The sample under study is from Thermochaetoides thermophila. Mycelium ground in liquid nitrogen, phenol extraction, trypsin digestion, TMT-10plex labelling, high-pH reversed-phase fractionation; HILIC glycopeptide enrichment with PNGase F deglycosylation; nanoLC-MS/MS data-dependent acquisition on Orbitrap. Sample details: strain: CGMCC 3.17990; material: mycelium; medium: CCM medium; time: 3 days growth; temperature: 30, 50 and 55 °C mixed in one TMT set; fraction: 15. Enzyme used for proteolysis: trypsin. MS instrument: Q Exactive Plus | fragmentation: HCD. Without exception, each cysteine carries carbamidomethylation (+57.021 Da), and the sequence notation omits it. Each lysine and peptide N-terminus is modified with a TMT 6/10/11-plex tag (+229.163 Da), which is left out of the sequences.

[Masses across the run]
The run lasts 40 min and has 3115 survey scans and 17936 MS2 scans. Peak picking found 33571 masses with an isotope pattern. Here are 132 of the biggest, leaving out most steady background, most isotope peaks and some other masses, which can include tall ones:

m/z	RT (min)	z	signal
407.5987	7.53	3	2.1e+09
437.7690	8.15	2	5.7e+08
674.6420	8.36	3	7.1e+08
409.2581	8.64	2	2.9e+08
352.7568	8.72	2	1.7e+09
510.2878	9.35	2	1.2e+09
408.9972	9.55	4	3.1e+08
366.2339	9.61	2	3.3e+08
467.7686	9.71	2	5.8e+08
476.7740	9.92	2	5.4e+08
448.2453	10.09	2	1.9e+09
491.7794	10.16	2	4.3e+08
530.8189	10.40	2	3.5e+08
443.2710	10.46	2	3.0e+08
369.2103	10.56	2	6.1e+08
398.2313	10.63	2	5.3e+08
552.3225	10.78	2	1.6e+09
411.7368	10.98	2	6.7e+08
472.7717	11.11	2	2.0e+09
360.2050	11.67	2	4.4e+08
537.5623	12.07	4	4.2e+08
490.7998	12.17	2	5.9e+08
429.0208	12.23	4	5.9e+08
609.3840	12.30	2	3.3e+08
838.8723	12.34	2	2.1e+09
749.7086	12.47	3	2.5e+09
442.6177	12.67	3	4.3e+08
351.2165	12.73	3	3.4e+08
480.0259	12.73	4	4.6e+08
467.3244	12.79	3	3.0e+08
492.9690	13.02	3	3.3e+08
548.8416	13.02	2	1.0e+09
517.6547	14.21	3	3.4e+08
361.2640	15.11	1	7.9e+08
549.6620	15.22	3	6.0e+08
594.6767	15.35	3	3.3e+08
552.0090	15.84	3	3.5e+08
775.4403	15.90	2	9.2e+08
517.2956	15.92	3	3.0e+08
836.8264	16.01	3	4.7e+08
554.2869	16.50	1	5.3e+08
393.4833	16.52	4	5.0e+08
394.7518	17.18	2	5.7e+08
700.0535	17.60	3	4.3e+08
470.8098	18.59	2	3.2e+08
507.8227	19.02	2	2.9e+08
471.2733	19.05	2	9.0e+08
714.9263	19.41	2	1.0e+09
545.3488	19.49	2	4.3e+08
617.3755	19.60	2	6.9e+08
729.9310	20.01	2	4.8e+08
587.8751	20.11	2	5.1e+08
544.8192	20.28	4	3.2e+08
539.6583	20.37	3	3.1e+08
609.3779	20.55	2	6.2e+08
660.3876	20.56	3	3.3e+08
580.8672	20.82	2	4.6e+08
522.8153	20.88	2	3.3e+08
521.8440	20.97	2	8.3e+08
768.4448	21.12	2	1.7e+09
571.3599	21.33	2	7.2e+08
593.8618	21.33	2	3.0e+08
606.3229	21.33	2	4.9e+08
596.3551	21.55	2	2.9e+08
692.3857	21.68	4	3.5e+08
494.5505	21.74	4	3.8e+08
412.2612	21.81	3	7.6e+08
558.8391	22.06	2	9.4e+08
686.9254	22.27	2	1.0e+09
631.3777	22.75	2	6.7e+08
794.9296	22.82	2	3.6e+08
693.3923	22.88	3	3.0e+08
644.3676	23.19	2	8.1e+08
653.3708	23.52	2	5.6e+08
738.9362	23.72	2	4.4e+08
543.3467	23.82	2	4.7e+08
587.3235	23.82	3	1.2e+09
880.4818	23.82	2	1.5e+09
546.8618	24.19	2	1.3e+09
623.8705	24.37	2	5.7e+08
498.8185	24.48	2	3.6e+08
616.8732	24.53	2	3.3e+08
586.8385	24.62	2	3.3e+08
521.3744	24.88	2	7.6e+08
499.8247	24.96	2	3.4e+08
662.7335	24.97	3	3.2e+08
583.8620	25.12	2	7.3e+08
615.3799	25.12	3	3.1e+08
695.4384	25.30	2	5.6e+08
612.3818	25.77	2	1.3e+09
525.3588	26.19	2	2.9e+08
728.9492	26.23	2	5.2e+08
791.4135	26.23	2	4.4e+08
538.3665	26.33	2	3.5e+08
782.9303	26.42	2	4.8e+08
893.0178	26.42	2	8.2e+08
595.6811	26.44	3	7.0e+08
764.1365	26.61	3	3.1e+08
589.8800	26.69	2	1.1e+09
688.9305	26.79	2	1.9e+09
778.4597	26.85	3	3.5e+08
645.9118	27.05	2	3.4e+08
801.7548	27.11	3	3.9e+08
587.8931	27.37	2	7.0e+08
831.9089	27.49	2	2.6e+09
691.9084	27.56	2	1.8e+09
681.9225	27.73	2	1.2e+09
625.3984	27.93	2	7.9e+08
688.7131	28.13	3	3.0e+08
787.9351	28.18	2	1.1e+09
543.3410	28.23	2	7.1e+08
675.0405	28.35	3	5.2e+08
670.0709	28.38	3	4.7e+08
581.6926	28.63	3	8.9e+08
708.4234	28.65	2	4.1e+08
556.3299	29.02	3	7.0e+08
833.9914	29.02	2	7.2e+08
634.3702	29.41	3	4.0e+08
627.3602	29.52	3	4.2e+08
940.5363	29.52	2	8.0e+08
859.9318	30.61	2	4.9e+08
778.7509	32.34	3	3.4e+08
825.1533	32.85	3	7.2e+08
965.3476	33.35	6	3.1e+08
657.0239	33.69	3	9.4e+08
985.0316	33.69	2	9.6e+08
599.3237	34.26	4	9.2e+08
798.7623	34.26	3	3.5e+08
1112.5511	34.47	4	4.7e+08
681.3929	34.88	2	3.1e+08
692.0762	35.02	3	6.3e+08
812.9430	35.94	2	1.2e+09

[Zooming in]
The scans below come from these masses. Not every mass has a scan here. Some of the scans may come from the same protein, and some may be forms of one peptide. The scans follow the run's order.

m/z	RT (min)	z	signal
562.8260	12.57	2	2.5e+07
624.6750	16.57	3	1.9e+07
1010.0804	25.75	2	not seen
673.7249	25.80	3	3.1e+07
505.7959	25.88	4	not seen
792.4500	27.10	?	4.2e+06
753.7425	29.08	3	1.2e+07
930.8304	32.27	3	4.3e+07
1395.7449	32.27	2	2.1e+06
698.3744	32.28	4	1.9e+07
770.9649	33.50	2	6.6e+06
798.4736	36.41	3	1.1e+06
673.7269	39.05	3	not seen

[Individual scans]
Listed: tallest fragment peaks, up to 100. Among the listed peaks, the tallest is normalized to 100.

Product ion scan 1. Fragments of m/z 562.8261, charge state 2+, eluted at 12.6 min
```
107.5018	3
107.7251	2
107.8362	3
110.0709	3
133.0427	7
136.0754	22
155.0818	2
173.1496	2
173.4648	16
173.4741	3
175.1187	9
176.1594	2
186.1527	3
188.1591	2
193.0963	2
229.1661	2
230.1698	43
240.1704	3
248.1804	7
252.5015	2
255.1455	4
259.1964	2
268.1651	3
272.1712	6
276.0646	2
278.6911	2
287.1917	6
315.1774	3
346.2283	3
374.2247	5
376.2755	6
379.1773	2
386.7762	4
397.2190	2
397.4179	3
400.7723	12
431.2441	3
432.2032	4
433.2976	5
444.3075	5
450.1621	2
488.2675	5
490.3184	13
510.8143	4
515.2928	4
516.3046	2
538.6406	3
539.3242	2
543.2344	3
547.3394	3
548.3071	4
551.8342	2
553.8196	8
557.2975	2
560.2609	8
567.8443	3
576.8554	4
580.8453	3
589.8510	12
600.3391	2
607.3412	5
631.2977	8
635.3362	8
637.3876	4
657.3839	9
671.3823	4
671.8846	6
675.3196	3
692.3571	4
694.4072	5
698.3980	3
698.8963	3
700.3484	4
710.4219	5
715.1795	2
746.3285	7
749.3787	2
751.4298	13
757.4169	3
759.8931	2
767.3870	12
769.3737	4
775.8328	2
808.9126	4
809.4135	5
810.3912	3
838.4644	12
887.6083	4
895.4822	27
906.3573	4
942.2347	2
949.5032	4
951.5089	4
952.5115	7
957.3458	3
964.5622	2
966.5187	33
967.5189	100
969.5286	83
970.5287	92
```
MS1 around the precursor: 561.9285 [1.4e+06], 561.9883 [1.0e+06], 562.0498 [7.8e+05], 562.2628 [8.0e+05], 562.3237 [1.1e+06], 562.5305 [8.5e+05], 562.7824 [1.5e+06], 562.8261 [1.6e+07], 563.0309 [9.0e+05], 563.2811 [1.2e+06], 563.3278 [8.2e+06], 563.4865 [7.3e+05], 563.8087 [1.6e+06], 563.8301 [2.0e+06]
Candidate: GSGGFGGK (90%)
Source protein: Peroxisomal hydratase-dehydrogenase-epimerase (CTHT_0039010, G0S3V4, Chaetomium thermophilum)
Marked peaks: 230.1698 is tag ion, 259.1964 is a1, 287.1917 is b1, 346.2283 is a2, 374.2247 is b2, 376.2755 is y1, 431.2441 is b3, 433.2976 is y2, 488.2675 is b4, 490.3184 is y3, 553.8196 is parent-H2O++, 607.3412 is a5, 635.3362 is b5, 637.3876 is y4, 692.3571 is b6, 694.4072 is y5, 749.3787 is b7, 751.4298 is y6, 838.4644 is y7

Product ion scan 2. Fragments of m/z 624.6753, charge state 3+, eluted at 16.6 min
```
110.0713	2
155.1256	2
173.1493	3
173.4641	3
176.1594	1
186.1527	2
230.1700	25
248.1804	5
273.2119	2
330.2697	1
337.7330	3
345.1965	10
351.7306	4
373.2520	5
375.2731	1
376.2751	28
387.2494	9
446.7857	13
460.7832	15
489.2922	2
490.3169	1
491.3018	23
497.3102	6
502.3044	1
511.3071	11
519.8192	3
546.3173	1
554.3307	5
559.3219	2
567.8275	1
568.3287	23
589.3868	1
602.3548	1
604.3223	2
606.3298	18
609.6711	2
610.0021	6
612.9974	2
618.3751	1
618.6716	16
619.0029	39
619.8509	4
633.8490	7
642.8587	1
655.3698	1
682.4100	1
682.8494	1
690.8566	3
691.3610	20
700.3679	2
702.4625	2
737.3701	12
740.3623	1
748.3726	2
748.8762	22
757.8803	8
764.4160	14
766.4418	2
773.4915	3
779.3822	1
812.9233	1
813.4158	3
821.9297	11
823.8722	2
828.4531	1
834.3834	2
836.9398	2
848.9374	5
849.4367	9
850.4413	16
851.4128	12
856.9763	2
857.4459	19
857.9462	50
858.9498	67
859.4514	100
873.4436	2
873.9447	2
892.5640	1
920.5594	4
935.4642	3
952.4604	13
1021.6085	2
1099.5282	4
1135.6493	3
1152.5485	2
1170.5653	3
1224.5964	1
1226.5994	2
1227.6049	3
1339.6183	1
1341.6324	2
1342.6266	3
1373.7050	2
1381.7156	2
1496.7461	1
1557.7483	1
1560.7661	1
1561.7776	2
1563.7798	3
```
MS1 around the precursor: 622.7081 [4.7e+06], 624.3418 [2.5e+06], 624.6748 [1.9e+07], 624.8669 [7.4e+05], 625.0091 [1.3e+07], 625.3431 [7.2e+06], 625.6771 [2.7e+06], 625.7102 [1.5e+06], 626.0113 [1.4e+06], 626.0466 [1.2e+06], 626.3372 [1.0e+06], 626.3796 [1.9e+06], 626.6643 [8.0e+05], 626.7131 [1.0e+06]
Candidate: DKAFTNMDDK (99%)
Source protein: Peroxisomal hydratase-dehydrogenase-epimerase (CTHT_0039010, G0S3V4, Chaetomium thermophilum)
Marked peaks: 230.1700 is tag ion, 345.1965 is b1, 351.7306 is b2++, 376.2751 is y1, 387.2494 is b3++, 460.7832 is b4++, 491.3018 is y2, 502.3044 is b5-H2O++, 511.3071 is b5++, 559.3219 is b6-H2O++, 568.3287 is b6++, 606.3298 is y3, 618.6716 is parent-H2O+++, 619.0029 is parent-NH3+++, 633.8490 is b7++, 682.8494 is b8-NH3++, 691.3610 is b8++, 737.3701 is y4, 740.3623 is b9-NH3++, 748.8762 is b9++, 764.4160 is y9++, 773.4915 is b3, 834.3834 is y5-NH3, 851.4128 is y5, 892.5640 is a4, 920.5594 is b4, 952.4604 is y6, 1021.6085 is b5, 1099.5282 is y7, 1135.6493 is b6, 1152.5485 is y8-H2O, 1170.5653 is y8, 1381.7156 is b8, 1496.7461 is b9

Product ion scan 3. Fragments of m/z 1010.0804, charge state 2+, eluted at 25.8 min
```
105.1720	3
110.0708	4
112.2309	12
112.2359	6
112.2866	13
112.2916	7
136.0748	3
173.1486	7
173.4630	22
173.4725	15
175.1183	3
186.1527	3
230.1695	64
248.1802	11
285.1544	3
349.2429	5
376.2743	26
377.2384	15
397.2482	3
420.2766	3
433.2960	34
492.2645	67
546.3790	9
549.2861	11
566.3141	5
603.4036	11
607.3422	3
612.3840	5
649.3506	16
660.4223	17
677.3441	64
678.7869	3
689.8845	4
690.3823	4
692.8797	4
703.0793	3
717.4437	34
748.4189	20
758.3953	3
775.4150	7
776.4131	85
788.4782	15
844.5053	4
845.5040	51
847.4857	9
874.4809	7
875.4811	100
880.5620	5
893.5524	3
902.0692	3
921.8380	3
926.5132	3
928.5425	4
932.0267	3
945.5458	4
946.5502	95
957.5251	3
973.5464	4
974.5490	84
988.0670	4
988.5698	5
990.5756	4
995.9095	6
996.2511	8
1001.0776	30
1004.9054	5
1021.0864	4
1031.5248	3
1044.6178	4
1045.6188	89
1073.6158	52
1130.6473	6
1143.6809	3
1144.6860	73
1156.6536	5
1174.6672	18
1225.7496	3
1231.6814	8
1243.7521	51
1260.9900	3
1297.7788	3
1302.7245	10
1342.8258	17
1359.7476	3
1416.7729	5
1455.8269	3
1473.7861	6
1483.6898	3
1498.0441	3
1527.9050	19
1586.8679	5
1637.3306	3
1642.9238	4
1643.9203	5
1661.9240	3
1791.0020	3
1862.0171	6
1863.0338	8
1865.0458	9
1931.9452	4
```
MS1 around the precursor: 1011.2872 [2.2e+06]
Candidate: FDGQVVVVTGAGGGLGK (99%)
Source protein: Peroxisomal hydratase-dehydrogenase-epimerase (CTHT_0039010, G0S3V4, Chaetomium thermophilum)
Marked peaks: 230.1695 is tag ion, 285.1544 is int(GQV), 349.2429 is a1, 376.2743 is y1, 377.2384 is b1, 433.2960 is y2, 492.2645 is b2, 546.3790 is y3, 549.2861 is b3, 603.4036 is y4, 649.3506 is a4, 660.4223 is y5, 677.3441 is b4, 717.4437 is y6, 748.4189 is a5, 758.3953 is b5-H2O, 776.4131 is b5, 788.4782 is y7, 845.5040 is y8, 847.4857 is a6, 875.4811 is b6, 928.5425 is y9-H2O, 946.5502 is y9, 957.5251 is b7-NH3, 974.5490 is b7, 1001.0776 is parent-H2O++, 1045.6188 is y10, 1073.6158 is b8, 1144.6860 is y11, 1156.6536 is b9-H2O, 1174.6672 is b9, 1225.7496 is y12-H2O, 1231.6814 is b10, 1243.7521 is y12, 1302.7245 is b11, 1342.8258 is y13, 1359.7476 is b12, 1416.7729 is b13, 1473.7861 is b14, 1527.9050 is y15, 1586.8679 is b15, 1642.9238 is y16, 1643.9203 is y16 isotope

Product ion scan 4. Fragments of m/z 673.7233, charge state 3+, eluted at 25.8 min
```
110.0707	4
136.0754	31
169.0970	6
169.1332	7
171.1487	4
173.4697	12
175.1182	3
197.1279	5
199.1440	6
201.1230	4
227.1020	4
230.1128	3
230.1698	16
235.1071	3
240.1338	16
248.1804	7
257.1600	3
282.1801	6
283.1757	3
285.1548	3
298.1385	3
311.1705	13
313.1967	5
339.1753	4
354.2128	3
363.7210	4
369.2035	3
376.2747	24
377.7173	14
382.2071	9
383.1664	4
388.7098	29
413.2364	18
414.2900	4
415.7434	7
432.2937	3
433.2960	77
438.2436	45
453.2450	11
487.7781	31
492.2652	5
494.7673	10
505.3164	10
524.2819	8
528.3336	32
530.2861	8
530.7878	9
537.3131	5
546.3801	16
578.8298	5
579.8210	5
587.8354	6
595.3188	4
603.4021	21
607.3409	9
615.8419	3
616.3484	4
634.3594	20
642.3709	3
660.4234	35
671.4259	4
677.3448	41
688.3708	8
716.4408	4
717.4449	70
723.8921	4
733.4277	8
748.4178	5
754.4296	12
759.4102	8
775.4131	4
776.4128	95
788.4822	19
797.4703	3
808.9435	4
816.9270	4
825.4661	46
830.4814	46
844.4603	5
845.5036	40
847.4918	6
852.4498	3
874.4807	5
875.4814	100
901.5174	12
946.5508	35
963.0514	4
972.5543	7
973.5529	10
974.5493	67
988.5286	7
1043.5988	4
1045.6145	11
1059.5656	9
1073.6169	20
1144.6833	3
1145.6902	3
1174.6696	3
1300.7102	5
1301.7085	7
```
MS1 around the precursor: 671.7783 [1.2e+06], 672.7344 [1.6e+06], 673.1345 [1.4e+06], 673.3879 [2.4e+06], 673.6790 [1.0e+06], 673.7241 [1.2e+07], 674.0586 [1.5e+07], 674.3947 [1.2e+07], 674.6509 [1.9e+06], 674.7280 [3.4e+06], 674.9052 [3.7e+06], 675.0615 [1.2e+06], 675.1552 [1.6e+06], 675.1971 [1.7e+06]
The same neutral mass as scan 3, in a different charge state and at about the same time. Shared peaks include scan 3's y4, y5, y6, y7, y8, y9, y10 and y11.
Candidate: FDGQVVVVTGAGGGLGK (99%)
Source protein: Peroxisomal hydratase-dehydrogenase-epimerase (CTHT_0039010, G0S3V4, Chaetomium thermophilum)
Marked peaks: 171.1487 is int(VV-CO), 199.1440 is int(VV), 201.1230 is int(VT), 230.1128 is int(TGA), 230.1698 is tag ion, 285.1548 is int(GQV), 376.2747 is y1, 433.2960 is y2, 492.2652 is b2, 546.3801 is y3, 603.4021 is y4, 660.4234 is y5, 677.3448 is b4, 717.4449 is y6, 748.4178 is a5, 776.4128 is b5, 788.4822 is y7, 845.5036 is y8, 847.4918 is a6, 875.4814 is b6, 946.5508 is y9, 974.5493 is b7, 1045.6145 is y10, 1073.6169 is b8, 1144.6833 is y11, 1145.6902 is y11 isotope, 1174.6696 is b9

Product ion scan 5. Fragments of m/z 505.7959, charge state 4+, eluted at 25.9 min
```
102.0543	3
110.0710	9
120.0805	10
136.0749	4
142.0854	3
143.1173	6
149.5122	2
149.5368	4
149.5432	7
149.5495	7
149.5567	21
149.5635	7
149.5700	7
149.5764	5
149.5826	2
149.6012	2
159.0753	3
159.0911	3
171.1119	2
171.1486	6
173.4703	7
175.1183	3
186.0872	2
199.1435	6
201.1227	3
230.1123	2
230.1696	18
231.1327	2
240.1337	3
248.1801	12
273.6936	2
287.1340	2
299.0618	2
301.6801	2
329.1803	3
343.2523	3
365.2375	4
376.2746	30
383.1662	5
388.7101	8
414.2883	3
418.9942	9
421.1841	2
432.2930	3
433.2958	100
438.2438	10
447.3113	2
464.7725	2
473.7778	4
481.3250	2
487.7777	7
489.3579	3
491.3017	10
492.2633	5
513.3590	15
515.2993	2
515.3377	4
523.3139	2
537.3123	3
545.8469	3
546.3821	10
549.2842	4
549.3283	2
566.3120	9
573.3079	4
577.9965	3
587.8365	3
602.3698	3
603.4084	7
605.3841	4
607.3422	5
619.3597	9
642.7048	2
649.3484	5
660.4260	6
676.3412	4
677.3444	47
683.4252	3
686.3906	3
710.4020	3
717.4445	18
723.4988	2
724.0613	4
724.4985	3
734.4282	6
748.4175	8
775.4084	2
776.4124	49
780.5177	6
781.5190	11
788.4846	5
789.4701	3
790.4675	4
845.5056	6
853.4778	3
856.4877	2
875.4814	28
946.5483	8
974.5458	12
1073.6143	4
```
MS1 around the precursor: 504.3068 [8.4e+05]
Candidate: FDGQVVVVTGAGGGLGK via the M+1 peak (99%)
Source protein: Peroxisomal hydratase-dehydrogenase-epimerase (CTHT_0039010, G0S3V4, Chaetomium thermophilum)
Marked peaks: 120.0805 is Imm-F, 143.1173 is int(GL-CO), 159.0753 is int(TG), 171.1119 is int(GL), 171.1486 is int(VV-CO), 186.0872 is int(GQ), 199.1435 is int(VV), 201.1227 is int(VT), 230.1123 is int(TGA), 230.1696 is tag ion, 273.6936 is y3++, 287.1340 is int(TGAG), 329.1803 is int(VTGA), 376.2746 is y1, 433.2958 is y2, 464.7725 is y9-H2O++, 473.7778 is y9++, 492.2633 is b2, 523.3139 is y10++, 546.3821 is y3, 549.2842 is b3, 603.4084 is y4, 649.3484 is a4, 660.4260 is y5, 677.3444 is b4, 717.4445 is y6, 748.4175 is a5, 776.4124 is b5, 788.4846 is y7, 845.5056 is y8, 875.4814 is b6, 946.5483 is y9, 974.5458 is b7, 1073.6143 is b8

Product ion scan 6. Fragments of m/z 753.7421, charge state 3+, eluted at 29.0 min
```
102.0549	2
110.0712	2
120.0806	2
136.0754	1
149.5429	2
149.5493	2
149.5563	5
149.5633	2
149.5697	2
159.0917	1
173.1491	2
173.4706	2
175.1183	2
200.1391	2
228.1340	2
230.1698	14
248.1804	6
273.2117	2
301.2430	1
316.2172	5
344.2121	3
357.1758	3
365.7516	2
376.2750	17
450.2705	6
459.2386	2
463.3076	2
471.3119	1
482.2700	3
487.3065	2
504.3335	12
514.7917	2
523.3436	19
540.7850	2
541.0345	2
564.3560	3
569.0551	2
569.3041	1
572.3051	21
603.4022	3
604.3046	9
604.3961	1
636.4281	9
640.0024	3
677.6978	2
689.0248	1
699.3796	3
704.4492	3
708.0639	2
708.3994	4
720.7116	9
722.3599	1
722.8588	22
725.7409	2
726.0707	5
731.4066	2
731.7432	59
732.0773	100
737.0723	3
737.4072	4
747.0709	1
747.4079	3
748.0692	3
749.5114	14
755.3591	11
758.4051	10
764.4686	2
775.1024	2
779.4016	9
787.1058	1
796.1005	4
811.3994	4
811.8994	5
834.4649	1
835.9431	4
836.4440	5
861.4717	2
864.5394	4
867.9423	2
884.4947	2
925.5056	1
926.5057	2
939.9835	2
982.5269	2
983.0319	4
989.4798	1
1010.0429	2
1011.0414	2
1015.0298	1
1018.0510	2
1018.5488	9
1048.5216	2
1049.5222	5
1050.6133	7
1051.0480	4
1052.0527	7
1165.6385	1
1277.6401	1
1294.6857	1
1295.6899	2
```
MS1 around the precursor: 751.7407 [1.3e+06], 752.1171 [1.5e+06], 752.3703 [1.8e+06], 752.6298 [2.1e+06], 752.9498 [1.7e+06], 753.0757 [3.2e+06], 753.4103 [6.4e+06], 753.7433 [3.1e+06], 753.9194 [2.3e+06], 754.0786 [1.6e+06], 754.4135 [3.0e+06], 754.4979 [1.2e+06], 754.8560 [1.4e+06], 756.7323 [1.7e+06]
Candidate: NM[+15.9949]KDEDWDLIFK via the M+2 peak (99%)
Source protein: Peroxisomal hydratase-dehydrogenase-epimerase (CTHT_0039010, G0S3V4, Chaetomium thermophilum)
Marked peaks: 102.0549 is Imm-E, 120.0806 is Imm-F, 159.0917 is Imm-W, 230.1698 is tag ion, 316.2172 is a1, 344.2121 is b1, 376.2750 is y1, 482.2700 is b4++, 523.3436 is y2, 604.3046 is b6++, 636.4281 is y3, 731.7432 is parent-CH4SO+++, 732.0773 is parent-CH4SO+++ isotope, 747.0709 is parent-H2O+++, 747.4079 is parent-H2O+++ isotope, 749.5114 is y4, 811.3994 is b9++, 811.8994 is b9++ isotope, 864.5394 is y5, 867.9423 is b10++, 1050.6133 is y6, 1165.6385 is y7, 1294.6857 is y8, 1295.6899 is y8 isotope

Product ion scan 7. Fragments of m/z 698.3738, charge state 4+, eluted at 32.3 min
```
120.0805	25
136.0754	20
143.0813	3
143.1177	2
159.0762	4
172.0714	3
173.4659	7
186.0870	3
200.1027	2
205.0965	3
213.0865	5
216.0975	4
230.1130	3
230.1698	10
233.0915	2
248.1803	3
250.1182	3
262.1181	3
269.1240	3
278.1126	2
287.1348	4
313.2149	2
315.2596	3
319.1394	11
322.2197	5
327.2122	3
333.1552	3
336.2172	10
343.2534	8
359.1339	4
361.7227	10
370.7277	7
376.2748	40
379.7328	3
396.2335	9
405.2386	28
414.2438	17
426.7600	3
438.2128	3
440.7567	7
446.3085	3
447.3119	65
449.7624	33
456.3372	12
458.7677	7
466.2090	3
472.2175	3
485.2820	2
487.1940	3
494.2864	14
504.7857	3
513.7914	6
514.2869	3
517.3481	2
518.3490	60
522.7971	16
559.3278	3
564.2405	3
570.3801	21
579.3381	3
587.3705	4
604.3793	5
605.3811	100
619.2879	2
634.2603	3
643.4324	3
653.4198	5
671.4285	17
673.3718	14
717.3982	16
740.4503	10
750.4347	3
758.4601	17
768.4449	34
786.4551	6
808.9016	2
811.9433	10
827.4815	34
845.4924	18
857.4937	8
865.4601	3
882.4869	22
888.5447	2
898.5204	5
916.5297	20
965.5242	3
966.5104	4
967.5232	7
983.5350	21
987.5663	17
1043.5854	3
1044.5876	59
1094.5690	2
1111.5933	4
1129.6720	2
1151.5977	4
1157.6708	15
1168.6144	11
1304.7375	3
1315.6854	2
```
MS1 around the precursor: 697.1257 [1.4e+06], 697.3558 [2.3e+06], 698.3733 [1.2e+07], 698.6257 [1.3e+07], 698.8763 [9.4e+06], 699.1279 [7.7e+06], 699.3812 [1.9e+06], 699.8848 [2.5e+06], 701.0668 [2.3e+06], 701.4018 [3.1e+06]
Candidate: IINTSSAAGLFGNFGQTNYSAAK (99%)
Source protein: Peroxisomal hydratase-dehydrogenase-epimerase (CTHT_0039010, G0S3V4, Chaetomium thermophilum)
Marked peaks: 120.0805 is Imm-F, 136.0754 is Imm-Y, 143.0813 is int(AA), 159.0762 is int(SA), 172.0714 is int(GN), 186.0870 is int(GQ), 200.1027 is int(AAG), 205.0965 is int(FG), 216.0975 is int(NT), 230.1130 is int(QT), 230.1698 is tag ion, 250.1182 is int(NY-CO), 262.1181 is int(NF), 269.1240 is int(GQT-H2O), 278.1126 is int(NY), 287.1348 is int(GQT), 315.2596 is a1, 319.1394 is int(FGN), 333.1552 is int(FGQ), 343.2534 is b1, 376.2748 is y1, 447.3119 is y2, 456.3372 is b2, 466.2090 is int(FGNF), 518.3490 is y3, 570.3801 is b3, 587.3705 is y4-H2O, 605.3811 is y4, 643.4324 is a4, 653.4198 is b4-H2O, 671.4285 is b4, 740.4503 is b5-H2O, 750.4347 is y5-H2O, 758.4601 is b5, 768.4449 is y5, 808.9016 is y13-NH3++, 827.4815 is b6-H2O, 845.4924 is b6, 865.4601 is y6-NH3, 882.4869 is y6, 898.5204 is b7-H2O, 916.5297 is b7, 965.5242 is y7-H2O, 966.5104 is y7-NH3, 983.5350 is y7, 987.5663 is b8, 1044.5876 is b9, 1094.5690 is y8-NH3, 1111.5933 is y8, 1129.6720 is a10, 1151.5977 is y9-NH3, 1157.6708 is b10, 1168.6144 is y9, 1304.7375 is b11, 1315.6854 is y10

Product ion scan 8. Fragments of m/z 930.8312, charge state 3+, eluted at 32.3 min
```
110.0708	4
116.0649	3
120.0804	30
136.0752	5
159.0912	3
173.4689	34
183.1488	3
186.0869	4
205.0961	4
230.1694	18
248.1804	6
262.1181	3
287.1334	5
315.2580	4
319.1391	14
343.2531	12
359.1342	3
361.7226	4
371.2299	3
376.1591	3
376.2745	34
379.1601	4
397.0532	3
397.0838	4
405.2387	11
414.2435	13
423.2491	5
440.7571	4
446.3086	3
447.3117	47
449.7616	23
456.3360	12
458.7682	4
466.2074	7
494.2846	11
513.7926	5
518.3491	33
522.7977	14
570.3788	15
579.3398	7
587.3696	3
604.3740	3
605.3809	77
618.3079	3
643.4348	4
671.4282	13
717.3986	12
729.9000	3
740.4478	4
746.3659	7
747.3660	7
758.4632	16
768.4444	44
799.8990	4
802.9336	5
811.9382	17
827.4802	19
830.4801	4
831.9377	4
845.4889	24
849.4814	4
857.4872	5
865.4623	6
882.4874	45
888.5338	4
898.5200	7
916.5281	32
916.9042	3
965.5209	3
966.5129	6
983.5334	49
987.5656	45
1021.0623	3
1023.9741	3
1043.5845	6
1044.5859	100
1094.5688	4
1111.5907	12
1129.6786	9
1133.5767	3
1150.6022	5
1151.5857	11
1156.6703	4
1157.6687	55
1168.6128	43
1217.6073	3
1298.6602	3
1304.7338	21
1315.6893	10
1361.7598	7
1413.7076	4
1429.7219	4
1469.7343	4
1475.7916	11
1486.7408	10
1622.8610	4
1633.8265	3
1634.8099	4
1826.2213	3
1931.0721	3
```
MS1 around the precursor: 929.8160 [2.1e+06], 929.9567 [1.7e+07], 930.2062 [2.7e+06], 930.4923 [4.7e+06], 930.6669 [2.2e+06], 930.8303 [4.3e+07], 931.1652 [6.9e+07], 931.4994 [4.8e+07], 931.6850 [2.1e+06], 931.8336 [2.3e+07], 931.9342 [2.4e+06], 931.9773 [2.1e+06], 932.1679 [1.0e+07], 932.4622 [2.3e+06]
The same neutral mass as scan 7, in a different charge state and at about the same time. Recurring here: that scan's y3, y4, y5, y6, y7, y8, y9 and y10.
Candidate: IINTSSAAGLFGNFGQTNYSAAK (99%)
Source protein: Peroxisomal hydratase-dehydrogenase-epimerase (CTHT_0039010, G0S3V4, Chaetomium thermophilum)
Marked peaks: 120.0804 is Imm-F, 136.0752 is Imm-Y, 186.0869 is int(GQ), 205.0961 is int(FG), 230.1694 is tag ion, 262.1181 is int(NF), 287.1334 is int(GQT), 315.2580 is a1, 319.1391 is int(FGN), 343.2531 is b1, 376.1591 is int(GNFG), 376.2745 is y1, 379.1601 is int(TNY), 447.3117 is y2, 456.3360 is b2, 466.2074 is int(FGNF), 518.3491 is y3, 570.3788 is b3, 587.3696 is y4-H2O, 605.3809 is y4, 643.4348 is a4, 671.4282 is b4, 740.4478 is b5-H2O, 758.4632 is b5, 768.4444 is y5, 827.4802 is b6-H2O, 845.4889 is b6, 865.4623 is y6-NH3, 882.4874 is y6, 888.5338 is a7, 898.5200 is b7-H2O, 916.5281 is b7, 965.5209 is y7-H2O, 966.5129 is y7-NH3, 983.5334 is y7, 987.5656 is b8, 1044.5859 is b9, 1094.5688 is y8-NH3, 1111.5907 is y8, 1129.6786 is a10, 1150.6022 is y9-H2O, 1151.5857 is y9-NH3, 1157.6687 is b10, 1168.6128 is y9, 1298.6602 is y10-NH3, 1304.7338 is b11, 1315.6893 is y10, 1361.7598 is b12, 1429.7219 is y11, 1475.7916 is b13, 1486.7408 is y12, 1622.8610 is b14, 1633.8265 is y13

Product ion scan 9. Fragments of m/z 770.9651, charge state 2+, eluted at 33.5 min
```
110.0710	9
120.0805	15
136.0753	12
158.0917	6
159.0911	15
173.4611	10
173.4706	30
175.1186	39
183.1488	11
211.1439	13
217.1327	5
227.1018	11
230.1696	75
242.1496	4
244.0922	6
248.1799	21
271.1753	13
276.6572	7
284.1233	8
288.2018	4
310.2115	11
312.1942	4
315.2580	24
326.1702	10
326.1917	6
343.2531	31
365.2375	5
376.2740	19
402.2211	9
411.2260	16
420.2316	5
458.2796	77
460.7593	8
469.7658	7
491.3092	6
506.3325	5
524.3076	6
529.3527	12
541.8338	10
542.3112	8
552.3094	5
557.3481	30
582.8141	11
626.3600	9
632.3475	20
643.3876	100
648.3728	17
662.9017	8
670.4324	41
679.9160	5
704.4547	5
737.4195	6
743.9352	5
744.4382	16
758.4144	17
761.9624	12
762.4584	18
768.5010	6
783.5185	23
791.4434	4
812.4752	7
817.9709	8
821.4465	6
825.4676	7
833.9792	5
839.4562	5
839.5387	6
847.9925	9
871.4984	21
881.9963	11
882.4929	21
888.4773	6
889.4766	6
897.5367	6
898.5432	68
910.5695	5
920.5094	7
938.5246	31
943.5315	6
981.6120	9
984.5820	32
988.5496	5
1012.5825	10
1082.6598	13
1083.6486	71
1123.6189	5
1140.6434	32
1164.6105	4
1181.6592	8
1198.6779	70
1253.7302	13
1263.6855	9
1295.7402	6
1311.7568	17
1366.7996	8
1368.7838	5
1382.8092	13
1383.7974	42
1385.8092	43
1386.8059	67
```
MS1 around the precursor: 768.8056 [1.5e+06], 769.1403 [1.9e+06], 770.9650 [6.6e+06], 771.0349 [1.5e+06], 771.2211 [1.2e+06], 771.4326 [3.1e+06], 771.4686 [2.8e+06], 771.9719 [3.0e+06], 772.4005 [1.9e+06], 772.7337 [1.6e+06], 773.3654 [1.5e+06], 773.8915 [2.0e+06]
Candidate: IDVLIN[+0.9840]NAGILR (99%)
Source protein: Peroxisomal hydratase-dehydrogenase-epimerase (CTHT_0039010, G0S3V4, Chaetomium thermophilum)
Marked peaks: 158.0917 is y1-NH3, 175.1186 is y1, 230.1696 is tag ion, 242.1496 is int(AGI), 271.1753 is y2-NH3, 288.2018 is y2, 315.2580 is a1, 343.2531 is b1, 458.2796 is b2, 557.3481 is b3, 626.3600 is y6-NH3, 643.3876 is y6, 670.4324 is b4, 758.4144 is y7, 761.9624 is parent-H2O++, 762.4584 is parent-NH3++, 783.5185 is b5, 871.4984 is y8, 898.5432 is b6, 984.5820 is y9, 1012.5825 is b7, 1083.6486 is y10, 1123.6189 is b9-NH3, 1140.6434 is b9, 1181.6592 is y11-NH3, 1198.6779 is y11, 1253.7302 is b10, 1366.7996 is b11

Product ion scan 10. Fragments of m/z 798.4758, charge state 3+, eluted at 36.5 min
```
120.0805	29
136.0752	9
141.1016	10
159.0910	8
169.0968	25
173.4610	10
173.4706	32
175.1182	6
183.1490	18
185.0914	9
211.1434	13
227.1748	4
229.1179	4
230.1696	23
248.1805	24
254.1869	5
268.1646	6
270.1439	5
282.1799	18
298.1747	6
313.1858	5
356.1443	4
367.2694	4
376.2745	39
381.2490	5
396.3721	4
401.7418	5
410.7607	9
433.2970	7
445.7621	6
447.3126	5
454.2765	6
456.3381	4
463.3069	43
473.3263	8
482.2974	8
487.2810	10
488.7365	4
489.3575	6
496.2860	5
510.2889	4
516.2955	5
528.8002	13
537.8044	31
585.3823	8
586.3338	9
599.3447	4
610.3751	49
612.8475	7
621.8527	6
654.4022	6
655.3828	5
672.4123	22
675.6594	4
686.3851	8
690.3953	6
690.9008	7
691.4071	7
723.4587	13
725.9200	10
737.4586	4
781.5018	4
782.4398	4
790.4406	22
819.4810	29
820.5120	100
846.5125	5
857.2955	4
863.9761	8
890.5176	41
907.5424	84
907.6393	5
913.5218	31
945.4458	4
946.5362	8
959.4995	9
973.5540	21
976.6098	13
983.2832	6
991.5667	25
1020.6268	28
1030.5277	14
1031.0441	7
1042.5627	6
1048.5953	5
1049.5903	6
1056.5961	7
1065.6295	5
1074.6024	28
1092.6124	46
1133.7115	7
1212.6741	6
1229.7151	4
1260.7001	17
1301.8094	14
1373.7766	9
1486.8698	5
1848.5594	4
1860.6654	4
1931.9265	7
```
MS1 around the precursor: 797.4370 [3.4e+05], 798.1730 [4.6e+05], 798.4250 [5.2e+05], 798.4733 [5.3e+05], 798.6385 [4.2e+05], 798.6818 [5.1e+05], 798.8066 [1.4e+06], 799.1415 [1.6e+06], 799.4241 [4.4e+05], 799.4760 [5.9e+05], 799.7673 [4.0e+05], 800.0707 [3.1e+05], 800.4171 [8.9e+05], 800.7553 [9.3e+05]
Candidate: LLESFATTPALISPLFSK (99%)
Source protein: DNA polymerase V-like protein (CTHT_0059310, G0SD85, Chaetomium thermophilum)
Marked peaks: 120.0805 is Imm-F, 141.1016 is int(PA-CO), 169.0968 is int(PA), 183.1490 is int(PL-CO), 185.0914 is int(SP), 211.1434 is int(PL), 227.1748 is int(LI), 230.1696 is tag ion, 270.1439 is int(TPA), 282.1799 is int(PAL), 298.1747 is int(ISP), 376.2745 is y1, 410.7607 is y5++, 445.7621 is y6-NH3++, 454.2765 is y6++, 456.3381 is b2, 463.3069 is y2, 482.2974 is int(PALIS), 585.3823 is b3, 610.3751 is y3, 654.4022 is b4-H2O, 672.4123 is b4, 723.4587 is y4, 819.4810 is b5, 820.5120 is y5, 890.5176 is b6, 907.5424 is y6, 973.5540 is b7-H2O, 991.5667 is b7, 1020.6268 is y7, 1074.6024 is b8-H2O, 1092.6124 is b8, 1133.7115 is y8, 1260.7001 is b10, 1301.8094 is y10, 1373.7766 is b11, 1486.8698 is b12

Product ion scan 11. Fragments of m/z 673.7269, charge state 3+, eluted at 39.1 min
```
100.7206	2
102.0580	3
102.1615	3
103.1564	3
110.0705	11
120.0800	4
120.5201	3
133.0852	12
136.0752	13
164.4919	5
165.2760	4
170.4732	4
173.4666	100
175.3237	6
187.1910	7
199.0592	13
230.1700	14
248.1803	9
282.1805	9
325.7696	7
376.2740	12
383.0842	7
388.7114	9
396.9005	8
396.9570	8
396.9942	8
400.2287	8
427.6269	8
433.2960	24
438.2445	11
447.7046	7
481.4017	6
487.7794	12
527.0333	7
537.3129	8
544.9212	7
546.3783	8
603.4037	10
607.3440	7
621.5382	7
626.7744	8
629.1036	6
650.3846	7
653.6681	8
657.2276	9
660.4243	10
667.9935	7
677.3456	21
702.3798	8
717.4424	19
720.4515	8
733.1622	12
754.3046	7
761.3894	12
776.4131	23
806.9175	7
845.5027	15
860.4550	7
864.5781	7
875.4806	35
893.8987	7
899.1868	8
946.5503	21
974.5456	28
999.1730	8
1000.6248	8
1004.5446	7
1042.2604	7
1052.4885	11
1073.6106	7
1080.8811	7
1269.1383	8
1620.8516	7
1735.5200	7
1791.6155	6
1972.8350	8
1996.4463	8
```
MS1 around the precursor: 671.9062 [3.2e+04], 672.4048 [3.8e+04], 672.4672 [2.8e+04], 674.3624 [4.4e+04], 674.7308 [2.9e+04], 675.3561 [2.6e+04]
Same precursor as scan 4, but 13 min later. Recurring here: that scan's y1, y2, y3, y4, y5, y6, y8 and y9.
Candidate: FDGQVVVVTGAGGGLGK (99%)
Source protein: Peroxisomal hydratase-dehydrogenase-epimerase (CTHT_0039010, G0S3V4, Chaetomium thermophilum)
Marked peaks: 120.0800 is Imm-F, 230.1700 is tag ion, 376.2740 is y1, 433.2960 is y2, 546.3783 is y3, 603.4037 is y4, 660.4243 is y5, 677.3456 is b4, 717.4424 is y6, 776.4131 is b5, 845.5027 is y8, 875.4806 is b6, 946.5503 is y9, 974.5456 is b7, 1073.6106 is b8

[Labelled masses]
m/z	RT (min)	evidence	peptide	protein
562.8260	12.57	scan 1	GSGGFGGK	Peroxisomal hydratase-dehydrogenase-epimerase (G0S3V4)
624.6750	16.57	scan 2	DKAFTNMDDK	Peroxisomal hydratase-dehydrogenase-epimerase (G0S3V4)
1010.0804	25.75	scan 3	FDGQVVVVTGAGGGLGK	Peroxisomal hydratase-dehydrogenase-epimerase (G0S3V4)
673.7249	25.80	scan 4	FDGQVVVVTGAGGGLGK	Peroxisomal hydratase-dehydrogenase-epimerase (G0S3V4)
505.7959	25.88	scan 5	FDGQVVVVTGAGGGLGK via the M+1 peak	Peroxisomal hydratase-dehydrogenase-epimerase (G0S3V4)
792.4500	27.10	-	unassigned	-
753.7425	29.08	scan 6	NM[+15.9949]KDEDWDLIFK via the M+2 peak	Peroxisomal hydratase-dehydrogenase-epimerase (G0S3V4)
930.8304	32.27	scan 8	IINTSSAAGLFGNFGQTNYSAAK	Peroxisomal hydratase-dehydrogenase-epimerase (G0S3V4)
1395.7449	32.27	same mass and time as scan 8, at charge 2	IINTSSAAGLFGNFGQTNYSAAK	Peroxisomal hydratase-dehydrogenase-epimerase (G0S3V4)
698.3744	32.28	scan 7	IINTSSAAGLFGNFGQTNYSAAK	Peroxisomal hydratase-dehydrogenase-epimerase (G0S3V4)
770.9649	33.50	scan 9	IDVLIN[+0.9840]NAGILR	Peroxisomal hydratase-dehydrogenase-epimerase (G0S3V4)
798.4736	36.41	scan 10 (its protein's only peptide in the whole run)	LLESFATTPALISPLFSK	DNA polymerase V-like protein (G0SD85) (rests on one peptide)
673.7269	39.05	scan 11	FDGQVVVVTGAGGGLGK	Peroxisomal hydratase-dehydrogenase-epimerase (G0S3V4)

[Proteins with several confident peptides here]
- Scans 1, 2, 3, 4, 5, 6, 7, 8, 9 and 11: 6 peptides of Peroxisomal hydratase-dehydrogenase-epimerase (CTHT_0039010, G0S3V4, Chaetomium thermophilum). These scans cover residues 6-22, 92-103, 109-120, 145-167, 398-407 and 752-759 of its 892 residues.